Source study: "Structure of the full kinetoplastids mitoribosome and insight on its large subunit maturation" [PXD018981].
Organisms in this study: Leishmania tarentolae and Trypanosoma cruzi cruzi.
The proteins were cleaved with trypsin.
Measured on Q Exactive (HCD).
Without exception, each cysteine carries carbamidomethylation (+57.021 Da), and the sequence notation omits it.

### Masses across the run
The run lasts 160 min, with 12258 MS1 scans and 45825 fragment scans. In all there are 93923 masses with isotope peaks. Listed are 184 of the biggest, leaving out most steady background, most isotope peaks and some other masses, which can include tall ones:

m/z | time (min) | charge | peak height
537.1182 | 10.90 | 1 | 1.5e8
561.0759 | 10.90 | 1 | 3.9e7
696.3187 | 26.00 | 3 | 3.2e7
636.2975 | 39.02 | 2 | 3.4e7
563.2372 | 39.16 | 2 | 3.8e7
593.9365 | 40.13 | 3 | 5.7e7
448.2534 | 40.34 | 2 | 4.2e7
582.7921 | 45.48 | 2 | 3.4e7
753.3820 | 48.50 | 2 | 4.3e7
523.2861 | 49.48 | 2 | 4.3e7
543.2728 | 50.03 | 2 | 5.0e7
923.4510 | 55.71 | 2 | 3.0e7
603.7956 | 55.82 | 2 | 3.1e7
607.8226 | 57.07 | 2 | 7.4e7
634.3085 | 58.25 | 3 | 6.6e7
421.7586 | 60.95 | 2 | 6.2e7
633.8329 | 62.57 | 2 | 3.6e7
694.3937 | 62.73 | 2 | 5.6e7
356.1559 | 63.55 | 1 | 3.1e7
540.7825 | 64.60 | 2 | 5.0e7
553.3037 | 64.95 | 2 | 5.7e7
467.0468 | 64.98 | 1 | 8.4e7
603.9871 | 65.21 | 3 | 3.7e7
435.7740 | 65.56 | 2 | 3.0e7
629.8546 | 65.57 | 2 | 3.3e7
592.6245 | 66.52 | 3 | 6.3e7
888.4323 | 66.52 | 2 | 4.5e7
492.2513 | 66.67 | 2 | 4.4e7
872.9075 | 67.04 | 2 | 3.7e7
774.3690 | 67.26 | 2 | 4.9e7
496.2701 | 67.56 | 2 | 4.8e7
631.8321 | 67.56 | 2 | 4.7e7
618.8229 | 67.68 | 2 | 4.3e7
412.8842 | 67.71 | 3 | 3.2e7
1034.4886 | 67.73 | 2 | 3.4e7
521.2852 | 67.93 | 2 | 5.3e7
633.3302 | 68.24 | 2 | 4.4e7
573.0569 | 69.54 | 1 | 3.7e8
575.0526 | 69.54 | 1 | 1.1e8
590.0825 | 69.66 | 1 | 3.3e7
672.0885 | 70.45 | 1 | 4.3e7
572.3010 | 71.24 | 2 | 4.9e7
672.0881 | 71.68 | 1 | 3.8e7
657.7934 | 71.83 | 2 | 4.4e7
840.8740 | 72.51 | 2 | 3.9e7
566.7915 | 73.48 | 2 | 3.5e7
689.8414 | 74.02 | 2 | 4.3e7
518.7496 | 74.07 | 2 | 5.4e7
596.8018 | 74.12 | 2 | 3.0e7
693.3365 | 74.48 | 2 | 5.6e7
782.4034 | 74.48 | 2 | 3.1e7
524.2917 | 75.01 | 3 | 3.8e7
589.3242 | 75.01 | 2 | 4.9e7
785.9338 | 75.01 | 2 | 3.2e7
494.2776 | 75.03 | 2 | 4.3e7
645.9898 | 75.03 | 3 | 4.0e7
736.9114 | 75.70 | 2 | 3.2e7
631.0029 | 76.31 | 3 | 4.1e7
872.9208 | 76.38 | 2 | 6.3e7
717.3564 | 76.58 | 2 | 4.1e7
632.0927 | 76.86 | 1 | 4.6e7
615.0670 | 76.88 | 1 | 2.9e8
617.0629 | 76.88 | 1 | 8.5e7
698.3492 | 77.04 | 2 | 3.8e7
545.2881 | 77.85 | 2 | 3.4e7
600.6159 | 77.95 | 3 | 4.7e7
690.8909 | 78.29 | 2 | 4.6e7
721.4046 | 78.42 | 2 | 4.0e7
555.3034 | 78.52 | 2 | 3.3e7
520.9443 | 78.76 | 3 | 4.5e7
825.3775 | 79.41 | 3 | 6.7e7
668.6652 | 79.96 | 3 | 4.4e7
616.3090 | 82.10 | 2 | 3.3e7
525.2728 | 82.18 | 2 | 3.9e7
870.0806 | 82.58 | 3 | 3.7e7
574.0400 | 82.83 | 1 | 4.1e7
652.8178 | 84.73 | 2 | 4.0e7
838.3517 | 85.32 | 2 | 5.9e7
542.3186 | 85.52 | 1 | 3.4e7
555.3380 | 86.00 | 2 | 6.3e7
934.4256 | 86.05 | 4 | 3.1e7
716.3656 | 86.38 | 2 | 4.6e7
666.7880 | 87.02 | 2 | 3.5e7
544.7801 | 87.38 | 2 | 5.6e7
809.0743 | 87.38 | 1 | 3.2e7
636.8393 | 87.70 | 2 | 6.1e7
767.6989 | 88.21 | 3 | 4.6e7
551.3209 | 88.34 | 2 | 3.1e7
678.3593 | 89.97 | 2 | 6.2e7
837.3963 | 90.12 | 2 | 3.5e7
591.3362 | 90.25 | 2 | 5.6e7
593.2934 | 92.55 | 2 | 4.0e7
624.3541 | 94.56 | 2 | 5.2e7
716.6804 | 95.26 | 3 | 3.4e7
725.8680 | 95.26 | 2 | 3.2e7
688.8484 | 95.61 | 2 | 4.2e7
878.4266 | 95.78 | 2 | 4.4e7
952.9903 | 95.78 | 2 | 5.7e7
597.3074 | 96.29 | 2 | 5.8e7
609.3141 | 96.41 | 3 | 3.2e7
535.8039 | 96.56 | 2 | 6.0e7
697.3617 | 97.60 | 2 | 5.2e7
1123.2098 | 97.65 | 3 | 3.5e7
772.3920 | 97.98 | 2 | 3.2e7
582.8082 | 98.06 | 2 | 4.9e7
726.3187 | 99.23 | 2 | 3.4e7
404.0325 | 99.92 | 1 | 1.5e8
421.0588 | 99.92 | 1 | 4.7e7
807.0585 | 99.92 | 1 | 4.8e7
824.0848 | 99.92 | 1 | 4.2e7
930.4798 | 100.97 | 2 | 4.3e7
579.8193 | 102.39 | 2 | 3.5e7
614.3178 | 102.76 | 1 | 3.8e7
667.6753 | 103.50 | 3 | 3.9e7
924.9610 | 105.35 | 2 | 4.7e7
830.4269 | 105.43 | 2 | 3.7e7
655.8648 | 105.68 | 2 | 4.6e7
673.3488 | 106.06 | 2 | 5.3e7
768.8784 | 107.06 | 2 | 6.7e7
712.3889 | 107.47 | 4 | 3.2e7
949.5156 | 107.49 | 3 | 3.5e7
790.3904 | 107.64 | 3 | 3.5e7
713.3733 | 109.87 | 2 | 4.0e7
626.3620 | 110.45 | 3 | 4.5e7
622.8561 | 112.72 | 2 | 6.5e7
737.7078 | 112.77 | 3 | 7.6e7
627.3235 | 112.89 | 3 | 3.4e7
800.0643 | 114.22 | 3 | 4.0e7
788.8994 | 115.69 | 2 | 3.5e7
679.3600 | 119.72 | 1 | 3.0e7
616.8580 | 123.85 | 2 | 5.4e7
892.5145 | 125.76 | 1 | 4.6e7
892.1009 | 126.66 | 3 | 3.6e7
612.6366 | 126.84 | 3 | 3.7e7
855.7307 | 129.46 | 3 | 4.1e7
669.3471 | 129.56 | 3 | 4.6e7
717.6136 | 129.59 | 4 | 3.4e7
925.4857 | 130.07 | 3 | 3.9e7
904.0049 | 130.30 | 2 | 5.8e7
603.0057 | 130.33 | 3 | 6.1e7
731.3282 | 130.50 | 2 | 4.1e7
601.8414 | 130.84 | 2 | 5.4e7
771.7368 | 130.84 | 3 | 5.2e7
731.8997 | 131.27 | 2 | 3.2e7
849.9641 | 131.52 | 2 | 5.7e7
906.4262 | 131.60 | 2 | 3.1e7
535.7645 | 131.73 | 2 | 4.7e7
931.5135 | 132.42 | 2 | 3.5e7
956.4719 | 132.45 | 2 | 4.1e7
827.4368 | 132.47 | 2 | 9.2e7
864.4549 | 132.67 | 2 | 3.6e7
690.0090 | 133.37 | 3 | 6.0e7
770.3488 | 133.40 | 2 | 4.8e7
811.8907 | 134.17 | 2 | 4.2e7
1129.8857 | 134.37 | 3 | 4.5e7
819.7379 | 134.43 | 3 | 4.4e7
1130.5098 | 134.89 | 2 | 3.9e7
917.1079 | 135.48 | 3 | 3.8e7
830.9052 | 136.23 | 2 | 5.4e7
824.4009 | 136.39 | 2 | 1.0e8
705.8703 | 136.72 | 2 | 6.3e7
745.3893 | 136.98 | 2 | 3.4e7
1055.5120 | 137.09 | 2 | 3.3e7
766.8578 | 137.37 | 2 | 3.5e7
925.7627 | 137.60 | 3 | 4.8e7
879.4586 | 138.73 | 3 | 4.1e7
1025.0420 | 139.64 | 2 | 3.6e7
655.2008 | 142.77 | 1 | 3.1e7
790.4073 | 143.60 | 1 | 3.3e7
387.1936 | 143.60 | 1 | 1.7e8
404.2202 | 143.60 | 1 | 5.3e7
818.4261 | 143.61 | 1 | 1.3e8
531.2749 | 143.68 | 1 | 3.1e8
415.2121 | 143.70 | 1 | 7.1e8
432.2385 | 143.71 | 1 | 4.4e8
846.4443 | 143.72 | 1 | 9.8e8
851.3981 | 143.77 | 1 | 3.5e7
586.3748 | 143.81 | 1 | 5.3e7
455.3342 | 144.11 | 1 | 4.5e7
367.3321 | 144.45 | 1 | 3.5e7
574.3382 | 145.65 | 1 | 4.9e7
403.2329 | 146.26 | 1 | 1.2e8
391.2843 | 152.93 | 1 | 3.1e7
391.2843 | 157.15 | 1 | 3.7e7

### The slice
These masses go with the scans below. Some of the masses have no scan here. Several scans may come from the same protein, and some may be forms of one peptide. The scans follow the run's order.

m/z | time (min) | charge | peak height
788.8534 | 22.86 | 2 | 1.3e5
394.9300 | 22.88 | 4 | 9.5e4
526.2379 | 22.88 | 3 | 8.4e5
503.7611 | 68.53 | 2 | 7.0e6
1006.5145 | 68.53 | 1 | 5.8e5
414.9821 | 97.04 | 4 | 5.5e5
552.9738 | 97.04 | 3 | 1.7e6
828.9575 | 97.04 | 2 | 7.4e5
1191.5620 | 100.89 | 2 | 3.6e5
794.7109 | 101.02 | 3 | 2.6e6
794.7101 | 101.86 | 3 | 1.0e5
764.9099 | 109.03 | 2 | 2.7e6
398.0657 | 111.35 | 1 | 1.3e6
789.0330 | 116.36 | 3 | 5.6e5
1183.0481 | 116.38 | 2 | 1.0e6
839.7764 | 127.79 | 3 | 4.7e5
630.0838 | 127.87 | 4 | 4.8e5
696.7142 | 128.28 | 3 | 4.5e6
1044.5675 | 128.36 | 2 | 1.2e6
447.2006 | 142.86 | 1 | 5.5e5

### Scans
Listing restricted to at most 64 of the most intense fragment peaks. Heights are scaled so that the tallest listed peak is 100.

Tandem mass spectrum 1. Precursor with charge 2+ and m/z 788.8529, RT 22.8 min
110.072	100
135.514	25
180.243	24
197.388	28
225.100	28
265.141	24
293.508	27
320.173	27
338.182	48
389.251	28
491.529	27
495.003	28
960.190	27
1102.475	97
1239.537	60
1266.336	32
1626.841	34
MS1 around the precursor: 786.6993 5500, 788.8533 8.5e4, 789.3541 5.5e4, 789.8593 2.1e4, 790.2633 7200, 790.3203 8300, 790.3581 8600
Ranked matches:
  LSHHSTSDDSTAYR: tentative
Explained peaks: [(110.072, "immonium H"), (225.100, "int SH"), (320.173, "b3-H2O"), (338.182, "b3"), (1102.475, "y10"), (1239.537, "b12")]

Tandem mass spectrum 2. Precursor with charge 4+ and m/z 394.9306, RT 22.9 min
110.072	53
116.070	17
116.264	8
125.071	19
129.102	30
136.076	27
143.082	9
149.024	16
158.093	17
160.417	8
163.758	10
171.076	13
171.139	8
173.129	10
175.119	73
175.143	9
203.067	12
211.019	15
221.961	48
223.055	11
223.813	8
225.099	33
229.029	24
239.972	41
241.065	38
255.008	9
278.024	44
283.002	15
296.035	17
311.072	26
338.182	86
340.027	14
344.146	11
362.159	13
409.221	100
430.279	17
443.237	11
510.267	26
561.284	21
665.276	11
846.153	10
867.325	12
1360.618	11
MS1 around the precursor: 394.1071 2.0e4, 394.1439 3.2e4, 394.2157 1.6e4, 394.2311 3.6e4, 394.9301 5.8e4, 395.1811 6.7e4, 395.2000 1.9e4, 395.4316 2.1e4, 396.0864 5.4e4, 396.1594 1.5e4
Ranked matches:
  LSHHSTSDDSTAYR: good
Explained peaks: [(110.072, "immonium H"), (136.076, "immonium Y"), (158.093, "y1-NH3"), (173.129, "a2"), (175.119, "y1"), (338.182, "b3"), (344.146, "int SHH-H2O"), (362.159, "int SHH"), (409.221, "y3"), (510.267, "y4")]

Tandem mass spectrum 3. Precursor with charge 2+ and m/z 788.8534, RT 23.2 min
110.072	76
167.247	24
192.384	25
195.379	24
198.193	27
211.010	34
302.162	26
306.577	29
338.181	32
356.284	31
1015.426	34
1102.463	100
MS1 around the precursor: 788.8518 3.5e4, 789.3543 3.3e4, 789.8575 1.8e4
Ranked matches:
  LSHHSTSDDSTAYR: tentative
Explained peaks: [(110.072, "immonium H"), (338.181, "b3"), (1015.426, "y9"), (1102.463, "y10")]

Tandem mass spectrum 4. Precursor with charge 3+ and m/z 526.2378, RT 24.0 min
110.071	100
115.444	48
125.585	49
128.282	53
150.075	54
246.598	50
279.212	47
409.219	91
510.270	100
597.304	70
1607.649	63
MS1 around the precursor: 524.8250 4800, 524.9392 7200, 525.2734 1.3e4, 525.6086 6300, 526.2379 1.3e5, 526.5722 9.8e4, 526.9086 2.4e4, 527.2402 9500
Ranked matches:
  LSHHSTSDDSTAYR: tentative
Explained peaks: [(110.071, "immonium H"), (409.219, "y3"), (510.270, "y4"), (597.304, "y5")]

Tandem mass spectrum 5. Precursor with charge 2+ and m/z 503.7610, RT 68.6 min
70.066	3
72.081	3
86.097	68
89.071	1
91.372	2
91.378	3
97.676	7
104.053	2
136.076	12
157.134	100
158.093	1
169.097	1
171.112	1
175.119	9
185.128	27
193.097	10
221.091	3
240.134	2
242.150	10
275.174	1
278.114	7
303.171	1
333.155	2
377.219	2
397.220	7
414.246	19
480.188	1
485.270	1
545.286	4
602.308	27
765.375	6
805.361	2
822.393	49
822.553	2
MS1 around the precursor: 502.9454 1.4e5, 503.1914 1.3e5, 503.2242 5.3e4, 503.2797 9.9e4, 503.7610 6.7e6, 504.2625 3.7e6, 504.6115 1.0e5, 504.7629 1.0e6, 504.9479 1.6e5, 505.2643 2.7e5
Ranked matches:
  AIGYGMPAAR: firm
Explained peaks: [(70.066, "immonium P"), (86.097, "immonium L/I"), (104.053, "immonium M"), (136.076, "immonium Y"), (157.134, "a2"), (158.093, "y1-NH3"), (169.097, "int PA"), (171.112, "int IG"), (175.119, "y1"), (185.128, "b2"), (193.097, "int GY-CO"), (221.091, "int GY"), (240.134, "int PAA"), (242.150, "b3"), (278.114, "int GYG"), (397.220, "y4-NH3"), (414.246, "y4"), (545.286, "y5"), (602.308, "y6"), (765.375, "y7"), (805.361, "y8-NH3"), (822.393, "y8")]

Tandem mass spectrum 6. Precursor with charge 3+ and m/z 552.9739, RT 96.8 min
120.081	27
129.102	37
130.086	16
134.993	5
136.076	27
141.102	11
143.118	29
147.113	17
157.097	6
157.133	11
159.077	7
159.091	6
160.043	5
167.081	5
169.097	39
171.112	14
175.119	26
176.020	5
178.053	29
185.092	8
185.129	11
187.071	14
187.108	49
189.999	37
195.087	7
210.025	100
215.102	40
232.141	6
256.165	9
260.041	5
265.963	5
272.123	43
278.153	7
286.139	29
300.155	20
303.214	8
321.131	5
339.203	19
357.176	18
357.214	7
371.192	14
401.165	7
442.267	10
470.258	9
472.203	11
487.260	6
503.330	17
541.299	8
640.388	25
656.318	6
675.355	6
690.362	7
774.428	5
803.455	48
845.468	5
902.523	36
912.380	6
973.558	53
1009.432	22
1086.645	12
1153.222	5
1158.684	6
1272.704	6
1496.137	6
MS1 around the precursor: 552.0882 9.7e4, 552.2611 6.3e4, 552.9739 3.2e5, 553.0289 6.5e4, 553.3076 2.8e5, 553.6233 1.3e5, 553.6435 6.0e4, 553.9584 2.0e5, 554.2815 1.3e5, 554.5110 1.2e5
Ranked matches:
  VDGLDALAVYHTVRK: firm
Explained peaks: [(129.102, "y1-H2O"), (130.086, "y1-NH3"), (136.076, "immonium Y"), (147.113, "y1"), (187.108, "a2"), (215.102, "b2"), (256.165, "int ALA"), (272.123, "b3"), (286.139, "int DGL"), (300.155, "int LDA"), (303.214, "y2"), (357.176, "int GLDA"), (371.192, "int DALA"), (401.165, "int DGLD"), (503.330, "y4"), (640.388, "y5"), (803.455, "y6"), (902.523, "y7"), (973.558, "y8"), (1086.645, "y9"), (1272.704, "y11")]

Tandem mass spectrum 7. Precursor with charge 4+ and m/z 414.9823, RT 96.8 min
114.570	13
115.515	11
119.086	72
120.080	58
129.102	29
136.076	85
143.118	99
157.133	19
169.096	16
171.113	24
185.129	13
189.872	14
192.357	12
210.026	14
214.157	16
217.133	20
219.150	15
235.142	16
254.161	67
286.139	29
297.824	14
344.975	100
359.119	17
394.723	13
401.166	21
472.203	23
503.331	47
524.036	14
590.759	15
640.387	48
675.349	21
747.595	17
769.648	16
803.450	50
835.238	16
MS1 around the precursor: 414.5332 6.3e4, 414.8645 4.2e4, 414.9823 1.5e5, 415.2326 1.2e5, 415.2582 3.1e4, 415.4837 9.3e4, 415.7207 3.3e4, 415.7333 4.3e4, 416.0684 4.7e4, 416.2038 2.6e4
The same neutral mass as scan 6, at another charge and at about the same time. Recurring here: scan 6's y4, y5 and y6.
Ranked matches:
  VDGLDALAVYHTVRK: tentative
Explained peaks: [(129.102, "y1-H2O"), (136.076, "immonium Y"), (286.139, "int DGL"), (401.166, "int DGLD"), (503.331, "y4"), (640.387, "y5"), (803.450, "y6")]

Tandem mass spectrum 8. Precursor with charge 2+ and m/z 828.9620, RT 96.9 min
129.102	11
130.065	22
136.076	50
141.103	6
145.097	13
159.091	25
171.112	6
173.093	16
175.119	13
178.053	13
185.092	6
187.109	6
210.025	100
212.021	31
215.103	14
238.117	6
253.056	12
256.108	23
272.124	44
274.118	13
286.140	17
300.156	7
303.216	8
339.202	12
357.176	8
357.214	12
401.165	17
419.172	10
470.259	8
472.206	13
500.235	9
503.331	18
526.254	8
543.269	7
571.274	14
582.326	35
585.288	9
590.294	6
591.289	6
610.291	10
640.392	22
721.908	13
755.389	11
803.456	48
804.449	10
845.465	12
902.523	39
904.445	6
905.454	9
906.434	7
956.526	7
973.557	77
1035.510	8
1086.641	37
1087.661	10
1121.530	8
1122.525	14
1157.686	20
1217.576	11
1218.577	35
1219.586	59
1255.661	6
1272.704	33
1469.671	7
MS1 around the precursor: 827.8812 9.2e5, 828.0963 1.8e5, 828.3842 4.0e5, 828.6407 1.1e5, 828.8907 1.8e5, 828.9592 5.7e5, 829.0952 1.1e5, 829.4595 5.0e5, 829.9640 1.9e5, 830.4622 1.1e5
The same neutral mass as scan 6, at another charge and at about the same time. Recurring here: scan 6's y2, y4, y5, y6, y7, y8, y9 and y11.
Ranked matches:
  VDGLDALAVYHTVRK: good
Explained peaks: [(129.102, "y1-H2O"), (136.076, "immonium Y"), (171.112, "int GL"), (187.109, "a2"), (215.103, "b2"), (272.124, "b3"), (286.140, "int DGL"), (300.156, "int LDA"), (303.216, "y2"), (357.176, "int GLDA"), (401.165, "int DGLD"), (500.235, "b5"), (503.331, "y4"), (571.274, "b6"), (640.392, "y5"), (721.908, "y13(2+)"), (755.389, "b8"), (803.456, "y6"), (902.523, "y7"), (956.526, "y8-NH3"), (973.557, "y8"), (1086.641, "y9"), (1157.686, "y10"), (1255.661, "y11-NH3"), (1272.704, "y11")]

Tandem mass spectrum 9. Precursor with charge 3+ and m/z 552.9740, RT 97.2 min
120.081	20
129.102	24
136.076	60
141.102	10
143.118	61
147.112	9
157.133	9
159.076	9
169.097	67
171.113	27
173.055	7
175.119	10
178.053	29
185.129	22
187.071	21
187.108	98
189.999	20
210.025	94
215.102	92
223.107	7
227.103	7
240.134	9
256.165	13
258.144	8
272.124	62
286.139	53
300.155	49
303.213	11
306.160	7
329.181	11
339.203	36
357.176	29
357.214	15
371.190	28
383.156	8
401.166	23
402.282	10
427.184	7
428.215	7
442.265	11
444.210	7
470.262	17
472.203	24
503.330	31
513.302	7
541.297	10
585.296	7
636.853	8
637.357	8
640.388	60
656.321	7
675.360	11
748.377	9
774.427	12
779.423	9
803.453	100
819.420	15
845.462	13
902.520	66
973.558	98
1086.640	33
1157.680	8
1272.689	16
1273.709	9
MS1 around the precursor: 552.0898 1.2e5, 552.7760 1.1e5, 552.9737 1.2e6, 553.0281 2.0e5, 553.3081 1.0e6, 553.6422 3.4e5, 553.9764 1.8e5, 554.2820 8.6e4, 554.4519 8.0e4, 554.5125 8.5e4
Same precursor as scan 6 and at about the same time. The peaks in common include scan 6's y1, y2, y4, y5, y6, y7, y8 and y9.
Ranked matches:
  VDGLDALAVYHTVRK: firm
Explained peaks: [(129.102, "y1-H2O"), (136.076, "immonium Y"), (143.118, "int GL-CO"), (147.112, "y1"), (157.133, "int AL-CO"), (159.076, "int DA-CO"), (171.113, "int GL"), (173.055, "int DG"), (185.129, "int AL"), (187.071, "int DA"), (187.108, "a2"), (215.102, "b2"), (256.165, "int ALA"), (272.124, "b3"), (286.139, "int DGL"), (300.155, "int LDA"), (303.213, "y2"), (357.176, "int GLDA"), (371.190, "int DALA"), (401.166, "int DGLD"), (402.282, "y3"), (503.330, "y4"), (636.853, "y11(2+)"), (637.357, "y11(2+)+i"), (640.388, "y5"), (779.423, "y14(2+)"), (803.453, "y6"), (902.520, "y7"), (973.558, "y8"), (1086.640, "y9"), (1157.680, "y10")]

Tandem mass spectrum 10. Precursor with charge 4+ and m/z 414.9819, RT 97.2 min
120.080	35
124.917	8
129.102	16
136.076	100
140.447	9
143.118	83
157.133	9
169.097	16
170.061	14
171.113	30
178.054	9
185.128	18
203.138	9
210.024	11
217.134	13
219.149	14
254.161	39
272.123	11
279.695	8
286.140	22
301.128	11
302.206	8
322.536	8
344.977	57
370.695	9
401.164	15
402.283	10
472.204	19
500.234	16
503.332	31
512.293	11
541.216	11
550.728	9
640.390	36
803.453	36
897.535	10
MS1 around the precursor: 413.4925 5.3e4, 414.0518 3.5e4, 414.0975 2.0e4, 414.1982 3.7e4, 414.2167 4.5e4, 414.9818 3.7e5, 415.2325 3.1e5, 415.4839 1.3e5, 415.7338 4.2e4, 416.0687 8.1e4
Same neutral mass as scan 6, in a different charge state and at about the same time. Shared peaks include scan 6's b3, y4, y5 and y6.
Ranked matches:
  VDGLDALAVYHTVRK: good
Explained peaks: [(129.102, "y1-H2O"), (136.076, "immonium Y"), (272.123, "b3"), (286.140, "int DGL"), (401.164, "int DGLD"), (402.283, "y3"), (500.234, "b5"), (503.332, "y4"), (640.390, "y5"), (803.453, "y6")]

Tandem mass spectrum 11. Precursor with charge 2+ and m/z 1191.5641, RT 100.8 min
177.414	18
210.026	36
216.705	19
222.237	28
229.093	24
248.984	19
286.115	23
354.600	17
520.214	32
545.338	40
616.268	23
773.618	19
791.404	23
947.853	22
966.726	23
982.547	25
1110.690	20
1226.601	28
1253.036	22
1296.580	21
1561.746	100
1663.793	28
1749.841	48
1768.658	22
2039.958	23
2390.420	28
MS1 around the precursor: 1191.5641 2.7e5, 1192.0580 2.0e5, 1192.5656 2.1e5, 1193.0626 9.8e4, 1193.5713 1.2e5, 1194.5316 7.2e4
Ranked matches:
  NNGYAISTPTHSQYMGDGILSR: good
Explained peaks: [(229.093, "b2"), (286.115, "b3"), (520.214, "b5"), (545.338, "y5"), (616.268, "b6-NH3"), (1226.601, "y11"), (1561.746, "y14"), (1749.841, "y16")]

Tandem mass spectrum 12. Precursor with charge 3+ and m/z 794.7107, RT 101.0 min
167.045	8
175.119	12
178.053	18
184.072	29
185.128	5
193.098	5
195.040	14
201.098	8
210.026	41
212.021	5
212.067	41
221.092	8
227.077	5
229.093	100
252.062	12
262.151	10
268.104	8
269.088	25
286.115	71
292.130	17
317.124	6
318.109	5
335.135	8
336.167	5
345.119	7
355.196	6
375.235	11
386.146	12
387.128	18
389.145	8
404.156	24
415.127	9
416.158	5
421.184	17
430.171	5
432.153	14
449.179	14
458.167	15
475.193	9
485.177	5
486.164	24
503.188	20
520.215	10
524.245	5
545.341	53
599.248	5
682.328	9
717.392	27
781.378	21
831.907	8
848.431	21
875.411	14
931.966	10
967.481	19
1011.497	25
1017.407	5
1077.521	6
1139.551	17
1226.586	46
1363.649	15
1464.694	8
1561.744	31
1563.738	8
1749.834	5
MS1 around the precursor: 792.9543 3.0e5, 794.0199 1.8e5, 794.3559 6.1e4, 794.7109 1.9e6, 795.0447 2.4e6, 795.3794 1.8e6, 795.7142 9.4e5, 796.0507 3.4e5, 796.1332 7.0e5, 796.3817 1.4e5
Same neutral mass as scan 11, in a different charge state and at about the same time. Shared peaks include scan 11's b2, b3, b5, y5, y11, y14 and y16.
Ranked matches:
  NNGYAISTPTHSQYMGDGILSR: firm
Explained peaks: [(175.119, "y1"), (185.128, "int AI"), (193.098, "int GY-CO"), (201.098, "a2"), (212.067, "b2-NH3"), (221.092, "int GY"), (229.093, "b2"), (262.151, "y2"), (268.104, "b3-H2O"), (269.088, "b3-NH3"), (286.115, "b3"), (292.130, "int QY"), (335.135, "int NGY"), (336.167, "int PTH"), (375.235, "y3"), (421.184, "a4"), (432.153, "b4-NH3"), (449.179, "b4"), (503.188, "b5-NH3"), (520.215, "b5"), (545.341, "y5"), (682.328, "y12(2+)"), (717.392, "y7"), (781.378, "y14(2+)"), (831.907, "y15(2+)"), (848.431, "y8"), (875.411, "y16(2+)"), (931.966, "y17(2+)"), (967.481, "y18(2+)"), (1011.497, "y9"), (1077.521, "y20(2+)"), (1139.551, "y10"), (1226.586, "y11"), (1363.649, "y12"), (1464.694, "y13"), (1561.744, "y14"), (1749.834, "y16")]

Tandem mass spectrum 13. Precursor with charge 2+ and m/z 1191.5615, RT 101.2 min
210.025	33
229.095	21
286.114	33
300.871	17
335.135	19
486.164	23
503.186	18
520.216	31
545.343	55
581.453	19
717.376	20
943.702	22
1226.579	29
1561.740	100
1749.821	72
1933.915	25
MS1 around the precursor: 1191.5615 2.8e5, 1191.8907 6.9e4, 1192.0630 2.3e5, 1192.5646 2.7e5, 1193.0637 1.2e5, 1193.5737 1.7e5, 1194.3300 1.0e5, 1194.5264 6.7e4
The same neutral mass as scan 12, in a different charge state and at about the same time. Shared peaks include scan 12's b2, b3, b5, y5, y7, y11, y14 and y16.
Ranked matches:
  NNGYAISTPTHSQYMGDGILSR: good
Explained peaks: [(229.095, "b2"), (286.114, "b3"), (335.135, "int NGY"), (503.186, "b5-NH3"), (520.216, "b5"), (545.343, "y5"), (717.376, "y7"), (1226.579, "y11"), (1561.740, "y14"), (1749.821, "y16"), (1933.915, "y18")]

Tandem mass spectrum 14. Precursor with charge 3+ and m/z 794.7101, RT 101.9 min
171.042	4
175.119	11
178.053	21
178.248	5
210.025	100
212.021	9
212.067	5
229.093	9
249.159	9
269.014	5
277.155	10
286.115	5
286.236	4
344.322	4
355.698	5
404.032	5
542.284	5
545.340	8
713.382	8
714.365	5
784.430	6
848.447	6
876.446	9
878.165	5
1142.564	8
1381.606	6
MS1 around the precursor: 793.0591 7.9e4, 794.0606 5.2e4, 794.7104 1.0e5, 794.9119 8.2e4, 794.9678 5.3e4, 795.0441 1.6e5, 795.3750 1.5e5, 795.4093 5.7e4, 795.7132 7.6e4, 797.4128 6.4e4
Same neutral mass as scan 13, at another charge. Recurring here: that scan's b2, b3 and y5.
Ranked matches:
  NNGYAISTPTHSQYMGDGILSR: tentative
Explained peaks: [(175.119, "y1"), (212.067, "b2-NH3"), (229.093, "b2"), (286.115, "b3"), (545.340, "y5")]

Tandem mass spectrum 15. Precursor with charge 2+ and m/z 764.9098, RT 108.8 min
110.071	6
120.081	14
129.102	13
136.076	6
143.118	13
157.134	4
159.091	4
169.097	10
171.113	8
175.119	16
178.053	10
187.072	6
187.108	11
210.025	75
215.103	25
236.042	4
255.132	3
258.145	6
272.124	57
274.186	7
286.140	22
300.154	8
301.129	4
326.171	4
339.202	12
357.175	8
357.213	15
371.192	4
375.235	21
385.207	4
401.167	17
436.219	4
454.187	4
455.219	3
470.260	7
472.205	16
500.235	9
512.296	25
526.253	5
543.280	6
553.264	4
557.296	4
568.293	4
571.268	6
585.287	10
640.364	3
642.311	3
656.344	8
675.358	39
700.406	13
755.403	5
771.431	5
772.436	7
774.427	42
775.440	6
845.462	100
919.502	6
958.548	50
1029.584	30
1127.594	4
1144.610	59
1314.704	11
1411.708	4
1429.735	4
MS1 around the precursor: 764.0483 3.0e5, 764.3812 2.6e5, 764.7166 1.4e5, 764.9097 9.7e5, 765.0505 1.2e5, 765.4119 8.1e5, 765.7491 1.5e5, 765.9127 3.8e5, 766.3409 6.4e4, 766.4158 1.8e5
Compared with scan 10, the neutral mass is about 128.09 Da lighter. Recurring here: scan 10's b3 and b5. Shifted by that mass: that scan's y3 to 274.186 (y2 here), y4 to 375.235 (y3 here), y5 to 512.296 (y4 here), y6 to 675.358 (y5 here).
Ranked matches:
  VDGLDALAVYHTVR: firm
Explained peaks: [(110.071, "immonium H"), (136.076, "immonium Y"), (143.118, "int GL-CO"), (171.113, "int GL"), (175.119, "y1"), (187.072, "int DA"), (187.108, "a2"), (215.103, "b2"), (272.124, "b3"), (274.186, "y2"), (286.140, "int DGL"), (300.154, "int LDA"), (301.129, "int YH"), (357.175, "int GLDA"), (357.213, "a4"), (371.192, "int DALA"), (375.235, "y3"), (385.207, "b4"), (401.167, "int DGLD"), (500.235, "b5"), (512.296, "y4"), (543.280, "a6"), (553.264, "b6-H2O"), (571.268, "b6"), (675.358, "y5"), (774.427, "y6"), (845.462, "y7"), (958.548, "y8"), (1029.584, "y9"), (1127.594, "y10-NH3"), (1144.610, "y10"), (1314.704, "y12"), (1429.735, "y13")]

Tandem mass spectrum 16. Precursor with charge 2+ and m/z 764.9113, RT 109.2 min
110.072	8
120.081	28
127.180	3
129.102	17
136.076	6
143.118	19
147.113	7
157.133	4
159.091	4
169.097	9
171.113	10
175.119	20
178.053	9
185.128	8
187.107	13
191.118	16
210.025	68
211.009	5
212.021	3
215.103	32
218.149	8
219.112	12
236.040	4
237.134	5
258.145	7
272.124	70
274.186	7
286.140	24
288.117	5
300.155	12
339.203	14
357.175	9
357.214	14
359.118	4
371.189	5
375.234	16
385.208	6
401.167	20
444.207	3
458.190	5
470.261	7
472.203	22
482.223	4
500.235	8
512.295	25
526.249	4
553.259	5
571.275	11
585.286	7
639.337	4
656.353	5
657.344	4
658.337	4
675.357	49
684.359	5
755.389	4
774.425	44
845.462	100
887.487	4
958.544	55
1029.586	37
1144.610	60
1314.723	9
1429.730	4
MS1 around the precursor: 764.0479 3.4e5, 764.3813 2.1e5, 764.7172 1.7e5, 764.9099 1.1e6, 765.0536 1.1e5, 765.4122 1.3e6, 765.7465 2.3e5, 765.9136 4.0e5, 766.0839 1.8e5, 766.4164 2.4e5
The same precursor as scan 15 and at about the same time. Recurring here: that scan's y5, y6, y7, y8, y9, y10, y12 and y13.
Ranked matches:
  VDGLDALAVYHTVR: firm
Explained peaks: [(110.072, "immonium H"), (136.076, "immonium Y"), (143.118, "int GL-CO"), (157.133, "int AL-CO"), (171.113, "int GL"), (175.119, "y1"), (185.128, "int AL"), (187.107, "a2"), (215.103, "b2"), (272.124, "b3"), (274.186, "y2"), (286.140, "int DGL"), (300.155, "int LDA"), (357.175, "int GLDA"), (357.214, "a4"), (371.189, "int DALA"), (375.234, "y3"), (385.208, "b4"), (401.167, "int DGLD"), (482.223, "b5-H2O"), (500.235, "b5"), (512.295, "y4"), (553.259, "b6-H2O"), (571.275, "b6"), (657.344, "y5-H2O"), (658.337, "y5-NH3"), (675.357, "y5"), (684.359, "b7"), (755.389, "b8"), (774.425, "y6"), (845.462, "y7"), (958.544, "y8"), (1029.586, "y9"), (1144.610, "y10"), (1314.723, "y12"), (1429.730, "y13")]

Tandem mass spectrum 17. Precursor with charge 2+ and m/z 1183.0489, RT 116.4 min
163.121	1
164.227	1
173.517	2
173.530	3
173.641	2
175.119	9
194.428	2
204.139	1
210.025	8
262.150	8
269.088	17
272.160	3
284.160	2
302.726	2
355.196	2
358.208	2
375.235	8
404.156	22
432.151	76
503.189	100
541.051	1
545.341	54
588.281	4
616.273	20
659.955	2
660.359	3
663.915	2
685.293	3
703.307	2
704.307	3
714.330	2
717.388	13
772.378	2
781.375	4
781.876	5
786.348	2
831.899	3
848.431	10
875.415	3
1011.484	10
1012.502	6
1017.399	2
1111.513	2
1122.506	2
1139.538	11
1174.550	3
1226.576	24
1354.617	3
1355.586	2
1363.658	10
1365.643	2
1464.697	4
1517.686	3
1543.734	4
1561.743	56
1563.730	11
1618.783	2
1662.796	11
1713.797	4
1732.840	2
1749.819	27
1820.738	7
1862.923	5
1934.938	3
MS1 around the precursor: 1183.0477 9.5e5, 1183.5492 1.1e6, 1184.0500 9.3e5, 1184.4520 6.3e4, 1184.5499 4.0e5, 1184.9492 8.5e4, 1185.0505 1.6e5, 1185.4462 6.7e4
Ranked matches:
  N[Ammonia-loss]NGYAISTPTHSQYMGDGILSR: speculative
  NN[Ammonia-loss]GYAISTPTHSQYMGDGILSR: speculative
The peaks do not settle the modification site.
Explained peaks under the best match: [(175.119, "y1"), (262.150, "y2"), (269.088, "b3"), (272.160, "int AIS"), (358.208, "y3-NH3"), (375.235, "y3"), (404.156, "a4"), (432.151, "b4"), (503.189, "b5"), (545.341, "y5"), (588.281, "a6"), (616.273, "b6"), (660.359, "y6"), (685.293, "b7-H2O"), (703.307, "b7"), (717.388, "y7"), (772.378, "y14-H2O(2+)"), (781.375, "y14(2+)"), (781.876, "y14(2+)+i"), (786.348, "b8-H2O"), (831.899, "y15(2+)"), (848.431, "y8"), (875.415, "y16(2+)"), (1011.484, "y9"), (1139.538, "y10"), (1226.576, "y11"), (1354.617, "b13"), (1363.658, "y12"), (1464.697, "y13"), (1543.734, "y14-H2O"), (1561.743, "y14"), (1662.796, "y15"), (1749.819, "y16"), (1820.738, "b17"), (1862.923, "y17")]

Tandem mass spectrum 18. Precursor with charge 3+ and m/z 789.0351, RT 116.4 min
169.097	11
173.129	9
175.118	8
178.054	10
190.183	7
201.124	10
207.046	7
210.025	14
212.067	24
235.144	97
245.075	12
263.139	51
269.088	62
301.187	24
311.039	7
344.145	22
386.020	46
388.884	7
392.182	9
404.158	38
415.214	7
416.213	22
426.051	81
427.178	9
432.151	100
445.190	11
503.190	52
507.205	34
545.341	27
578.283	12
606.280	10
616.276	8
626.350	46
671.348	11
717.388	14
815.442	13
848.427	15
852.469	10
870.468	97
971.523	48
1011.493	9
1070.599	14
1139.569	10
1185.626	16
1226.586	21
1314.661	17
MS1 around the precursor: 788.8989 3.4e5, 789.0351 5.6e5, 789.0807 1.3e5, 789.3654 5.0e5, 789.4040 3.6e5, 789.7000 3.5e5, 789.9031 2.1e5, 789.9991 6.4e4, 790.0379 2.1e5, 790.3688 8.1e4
Ranked matches:
  N[Ammonia-loss]NGYAISTPTHSQYMGDGILSR: speculative
  NN[Ammonia-loss]GYAISTPTHSQYMGDGILSR: speculative
The peaks do not settle the modification site.
Explained peaks under the best match: [(175.118, "y1"), (212.067, "b2"), (269.088, "b3"), (404.158, "a4"), (432.151, "b4"), (503.190, "b5"), (545.341, "y5"), (616.276, "b6"), (717.388, "y7"), (848.427, "y8"), (1011.493, "y9"), (1226.586, "y11")]

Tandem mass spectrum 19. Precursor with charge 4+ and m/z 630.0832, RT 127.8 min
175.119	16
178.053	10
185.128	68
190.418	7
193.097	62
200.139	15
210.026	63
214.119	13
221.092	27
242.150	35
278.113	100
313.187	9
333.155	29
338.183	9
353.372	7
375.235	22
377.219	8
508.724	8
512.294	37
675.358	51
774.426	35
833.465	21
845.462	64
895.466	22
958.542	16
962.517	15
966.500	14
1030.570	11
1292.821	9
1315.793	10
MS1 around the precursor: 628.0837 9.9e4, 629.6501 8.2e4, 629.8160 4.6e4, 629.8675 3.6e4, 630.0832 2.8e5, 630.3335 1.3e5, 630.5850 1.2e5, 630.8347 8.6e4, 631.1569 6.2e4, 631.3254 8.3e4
Ranked matches:
  AIGYGMPAARVDGLDALAVYHTVR at M+1: good
Explained peaks: [(175.119, "y1"), (185.128, "b2"), (193.097, "int GY-CO"), (221.092, "int GY"), (242.150, "b3"), (278.113, "int GYG"), (338.183, "y5(2+)"), (375.235, "y3"), (512.294, "y4"), (675.358, "y5"), (774.426, "y6"), (845.462, "y7"), (958.542, "y8"), (962.517, "y18(2+)")]

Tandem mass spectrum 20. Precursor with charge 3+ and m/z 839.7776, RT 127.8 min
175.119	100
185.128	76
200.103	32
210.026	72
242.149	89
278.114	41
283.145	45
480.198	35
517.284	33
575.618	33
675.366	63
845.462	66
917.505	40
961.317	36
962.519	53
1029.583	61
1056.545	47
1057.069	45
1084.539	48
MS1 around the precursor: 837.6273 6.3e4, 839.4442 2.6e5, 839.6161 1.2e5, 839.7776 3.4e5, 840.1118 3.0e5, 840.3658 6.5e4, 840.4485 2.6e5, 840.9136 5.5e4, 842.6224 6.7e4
Ranked matches:
  AIGYGMPAARVDGLDALAVYHTVR at M+1: good
Explained peaks: [(175.119, "y1"), (185.128, "b2"), (242.149, "b3"), (278.114, "int GYG"), (675.366, "y5"), (845.462, "y7"), (962.519, "y18(2+)"), (1029.583, "y9"), (1056.545, "y20(2+)")]

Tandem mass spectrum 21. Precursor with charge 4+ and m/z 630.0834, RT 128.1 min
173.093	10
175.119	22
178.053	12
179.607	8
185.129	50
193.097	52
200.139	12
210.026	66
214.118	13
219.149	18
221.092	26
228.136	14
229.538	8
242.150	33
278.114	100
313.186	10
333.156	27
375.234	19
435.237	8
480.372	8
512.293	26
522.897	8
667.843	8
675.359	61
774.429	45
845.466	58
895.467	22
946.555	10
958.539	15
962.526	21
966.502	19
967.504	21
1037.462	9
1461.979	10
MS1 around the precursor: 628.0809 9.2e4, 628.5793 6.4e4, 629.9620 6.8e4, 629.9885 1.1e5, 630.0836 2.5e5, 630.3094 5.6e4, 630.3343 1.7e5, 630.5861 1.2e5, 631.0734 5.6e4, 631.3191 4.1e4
Ranked matches:
  AIGYGMPAARVDGLDALAVYHTVR at M+1: good
Explained peaks: [(175.119, "y1"), (179.607, "y3-NH3(2+)"), (185.129, "b2"), (193.097, "int GY-CO"), (221.092, "int GY"), (242.150, "b3"), (278.114, "int GYG"), (375.234, "y3"), (512.293, "y4"), (675.359, "y5"), (774.429, "y6"), (845.466, "y7"), (958.539, "y8"), (962.526, "y18(2+)")]

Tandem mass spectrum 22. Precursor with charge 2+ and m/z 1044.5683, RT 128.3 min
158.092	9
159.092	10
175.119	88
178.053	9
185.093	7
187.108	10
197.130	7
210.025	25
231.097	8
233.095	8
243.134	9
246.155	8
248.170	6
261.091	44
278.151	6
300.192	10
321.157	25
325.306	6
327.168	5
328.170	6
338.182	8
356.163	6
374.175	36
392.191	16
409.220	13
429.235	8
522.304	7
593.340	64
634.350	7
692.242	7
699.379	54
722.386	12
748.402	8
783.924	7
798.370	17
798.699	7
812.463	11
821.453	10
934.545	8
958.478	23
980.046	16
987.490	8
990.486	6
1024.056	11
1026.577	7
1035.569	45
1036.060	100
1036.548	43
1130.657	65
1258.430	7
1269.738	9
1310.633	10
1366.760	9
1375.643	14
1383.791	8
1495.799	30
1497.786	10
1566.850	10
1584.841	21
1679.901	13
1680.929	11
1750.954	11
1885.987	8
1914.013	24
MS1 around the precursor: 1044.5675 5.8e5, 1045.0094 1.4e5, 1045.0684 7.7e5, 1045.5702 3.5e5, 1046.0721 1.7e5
Ranked matches:
  EMILNSNRPVLVEALAYR: firm
Explained peaks: [(158.092, "y1-NH3"), (175.119, "y1"), (197.130, "int PV"), (233.095, "a2"), (261.091, "b2"), (321.157, "y2-NH3"), (338.182, "y2"), (356.163, "b3-H2O"), (374.175, "b3"), (392.191, "y3-NH3"), (409.220, "y3"), (522.304, "y4"), (593.340, "y5"), (634.350, "b11(2+)"), (722.386, "y6"), (748.402, "b13(2+)"), (783.924, "b14(2+)"), (821.453, "y7"), (934.545, "y8"), (958.478, "b8"), (980.046, "y17(2+)"), (1035.569, "precursor-H2O(2+)"), (1036.060, "precursor-NH3(2+)"), (1130.657, "y10"), (1269.738, "y11-NH3"), (1366.760, "b12"), (1383.791, "y12-NH3"), (1495.799, "b13"), (1566.850, "b14"), (1584.841, "y14-NH3"), (1679.901, "b15"), (1750.954, "b16"), (1914.013, "b17")]

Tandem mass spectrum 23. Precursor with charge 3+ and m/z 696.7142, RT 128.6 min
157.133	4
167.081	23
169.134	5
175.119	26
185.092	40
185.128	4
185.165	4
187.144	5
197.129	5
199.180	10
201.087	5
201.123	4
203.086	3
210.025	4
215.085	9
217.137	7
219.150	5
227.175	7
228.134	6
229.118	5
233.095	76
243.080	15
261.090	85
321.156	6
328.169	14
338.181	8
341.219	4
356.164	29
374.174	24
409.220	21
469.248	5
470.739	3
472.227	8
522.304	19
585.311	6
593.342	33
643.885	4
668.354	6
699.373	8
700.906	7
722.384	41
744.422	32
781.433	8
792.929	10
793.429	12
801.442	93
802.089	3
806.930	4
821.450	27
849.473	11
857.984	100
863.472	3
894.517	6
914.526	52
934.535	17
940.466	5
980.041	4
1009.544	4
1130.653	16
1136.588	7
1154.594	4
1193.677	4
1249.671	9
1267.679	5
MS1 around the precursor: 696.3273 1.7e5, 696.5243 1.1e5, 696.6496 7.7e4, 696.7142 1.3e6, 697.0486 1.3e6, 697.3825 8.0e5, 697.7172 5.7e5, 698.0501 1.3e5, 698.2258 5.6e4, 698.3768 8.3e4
The same neutral mass as scan 22, at another charge and at about the same time. The peaks in common include that scan's y3, y4, y5, y6, y7, y8, y10 and y17(2+).
Ranked matches:
  EMILNSNRPVLVEALAYR: firm
Explained peaks: [(157.133, "int AL-CO"), (169.134, "int PV-CO"), (175.119, "y1"), (185.128, "int AL"), (197.129, "int PV"), (199.180, "int IL-CO"), (201.087, "int EA"), (201.123, "int VE-CO"), (227.175, "int IL"), (228.134, "int LN"), (229.118, "int VE"), (233.095, "a2"), (243.080, "b2-H2O"), (261.090, "b2"), (321.156, "y2-NH3"), (338.181, "y2"), (341.219, "int ILN"), (356.164, "b3-H2O"), (374.174, "b3"), (409.220, "y3"), (469.248, "b4-H2O"), (470.739, "b8-H2O(2+)"), (472.227, "int NSNR"), (522.304, "y4"), (593.342, "y5"), (643.885, "y11(2+)"), (700.906, "y12(2+)"), (722.384, "y6"), (744.422, "y13(2+)"), (792.929, "y14-NH3(2+)"), (793.429, "y14-NH3(2+)+i"), (801.442, "y14(2+)"), (821.450, "y7"), (849.473, "y15-NH3(2+)"), (857.984, "y15(2+)"), (914.526, "y16(2+)"), (934.535, "y8"), (940.466, "b8-H2O"), (980.041, "y17(2+)"), (1130.653, "y10"), (1136.588, "b10-H2O"), (1154.594, "b10"), (1249.671, "b11-H2O"), (1267.679, "b11")]

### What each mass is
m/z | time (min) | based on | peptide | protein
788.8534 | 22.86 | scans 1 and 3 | LSHHSTSDDSTAYR (uncertain) | 2-oxoisovalerate dehydrogenase subunit alpha (A0A640KG17), if the peptide is right
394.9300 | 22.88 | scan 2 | LSHHSTSDDSTAYR | 2-oxoisovalerate dehydrogenase subunit alpha (A0A640KG17)
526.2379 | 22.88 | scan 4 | LSHHSTSDDSTAYR (uncertain) | 2-oxoisovalerate dehydrogenase subunit alpha (A0A640KG17), if the peptide is right
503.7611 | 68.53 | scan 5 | AIGYGMPAAR | 2-oxoisovalerate dehydrogenase subunit alpha (A0A640KG17)
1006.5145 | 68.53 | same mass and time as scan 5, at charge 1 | AIGYGMPAAR | 2-oxoisovalerate dehydrogenase subunit alpha (A0A640KG17)
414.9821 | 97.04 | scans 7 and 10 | VDGLDALAVYHTVRK | 2-oxoisovalerate dehydrogenase subunit alpha (A0A640KG17)
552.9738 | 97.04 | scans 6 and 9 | VDGLDALAVYHTVRK | 2-oxoisovalerate dehydrogenase subunit alpha (A0A640KG17)
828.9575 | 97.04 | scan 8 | VDGLDALAVYHTVRK | 2-oxoisovalerate dehydrogenase subunit alpha (A0A640KG17)
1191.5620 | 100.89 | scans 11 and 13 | NNGYAISTPTHSQYMGDGILSR | 2-oxoisovalerate dehydrogenase subunit alpha (A0A640KG17)
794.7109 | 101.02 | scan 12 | NNGYAISTPTHSQYMGDGILSR | 2-oxoisovalerate dehydrogenase subunit alpha (A0A640KG17)
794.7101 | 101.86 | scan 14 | NNGYAISTPTHSQYMGDGILSR (uncertain) | 2-oxoisovalerate dehydrogenase subunit alpha (A0A640KG17), if the peptide is right
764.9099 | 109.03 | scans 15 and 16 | VDGLDALAVYHTVR | 2-oxoisovalerate dehydrogenase subunit alpha (A0A640KG17)
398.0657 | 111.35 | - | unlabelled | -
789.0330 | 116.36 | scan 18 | N[Ammonia-loss]NGYAISTPTHSQYMGDGILSR (only a guess) | 2-oxoisovalerate dehydrogenase subunit alpha (A0A640KG17), if the peptide is right
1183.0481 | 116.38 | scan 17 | N[Ammonia-loss]NGYAISTPTHSQYMGDGILSR (only a guess) | 2-oxoisovalerate dehydrogenase subunit alpha (A0A640KG17), if the peptide is right
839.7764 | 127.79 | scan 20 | AIGYGMPAARVDGLDALAVYHTVR at M+1 | 2-oxoisovalerate dehydrogenase subunit alpha (A0A640KG17)
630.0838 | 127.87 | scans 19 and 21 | AIGYGMPAARVDGLDALAVYHTVR at M+1 | 2-oxoisovalerate dehydrogenase subunit alpha (A0A640KG17)
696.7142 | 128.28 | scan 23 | EMILNSNRPVLVEALAYR | 2-oxoisovalerate dehydrogenase subunit alpha (A0A640KG17)
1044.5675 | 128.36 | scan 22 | EMILNSNRPVLVEALAYR | 2-oxoisovalerate dehydrogenase subunit alpha (A0A640KG17)
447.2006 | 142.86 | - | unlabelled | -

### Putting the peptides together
- Scans 2, 5, 6, 8, 9, 10, 11, 12, 13, 15, 16, 19, 20, 21, 22 and 23: 7 peptides of 2-oxoisovalerate dehydrogenase subunit alpha (LtaPh_2116300, A0A640KG17). These scans cover residues 302-348 and 351-382 of its 479 residues. Scans 1, 3, 4, 7, 14, 17 and 18 may belong here too.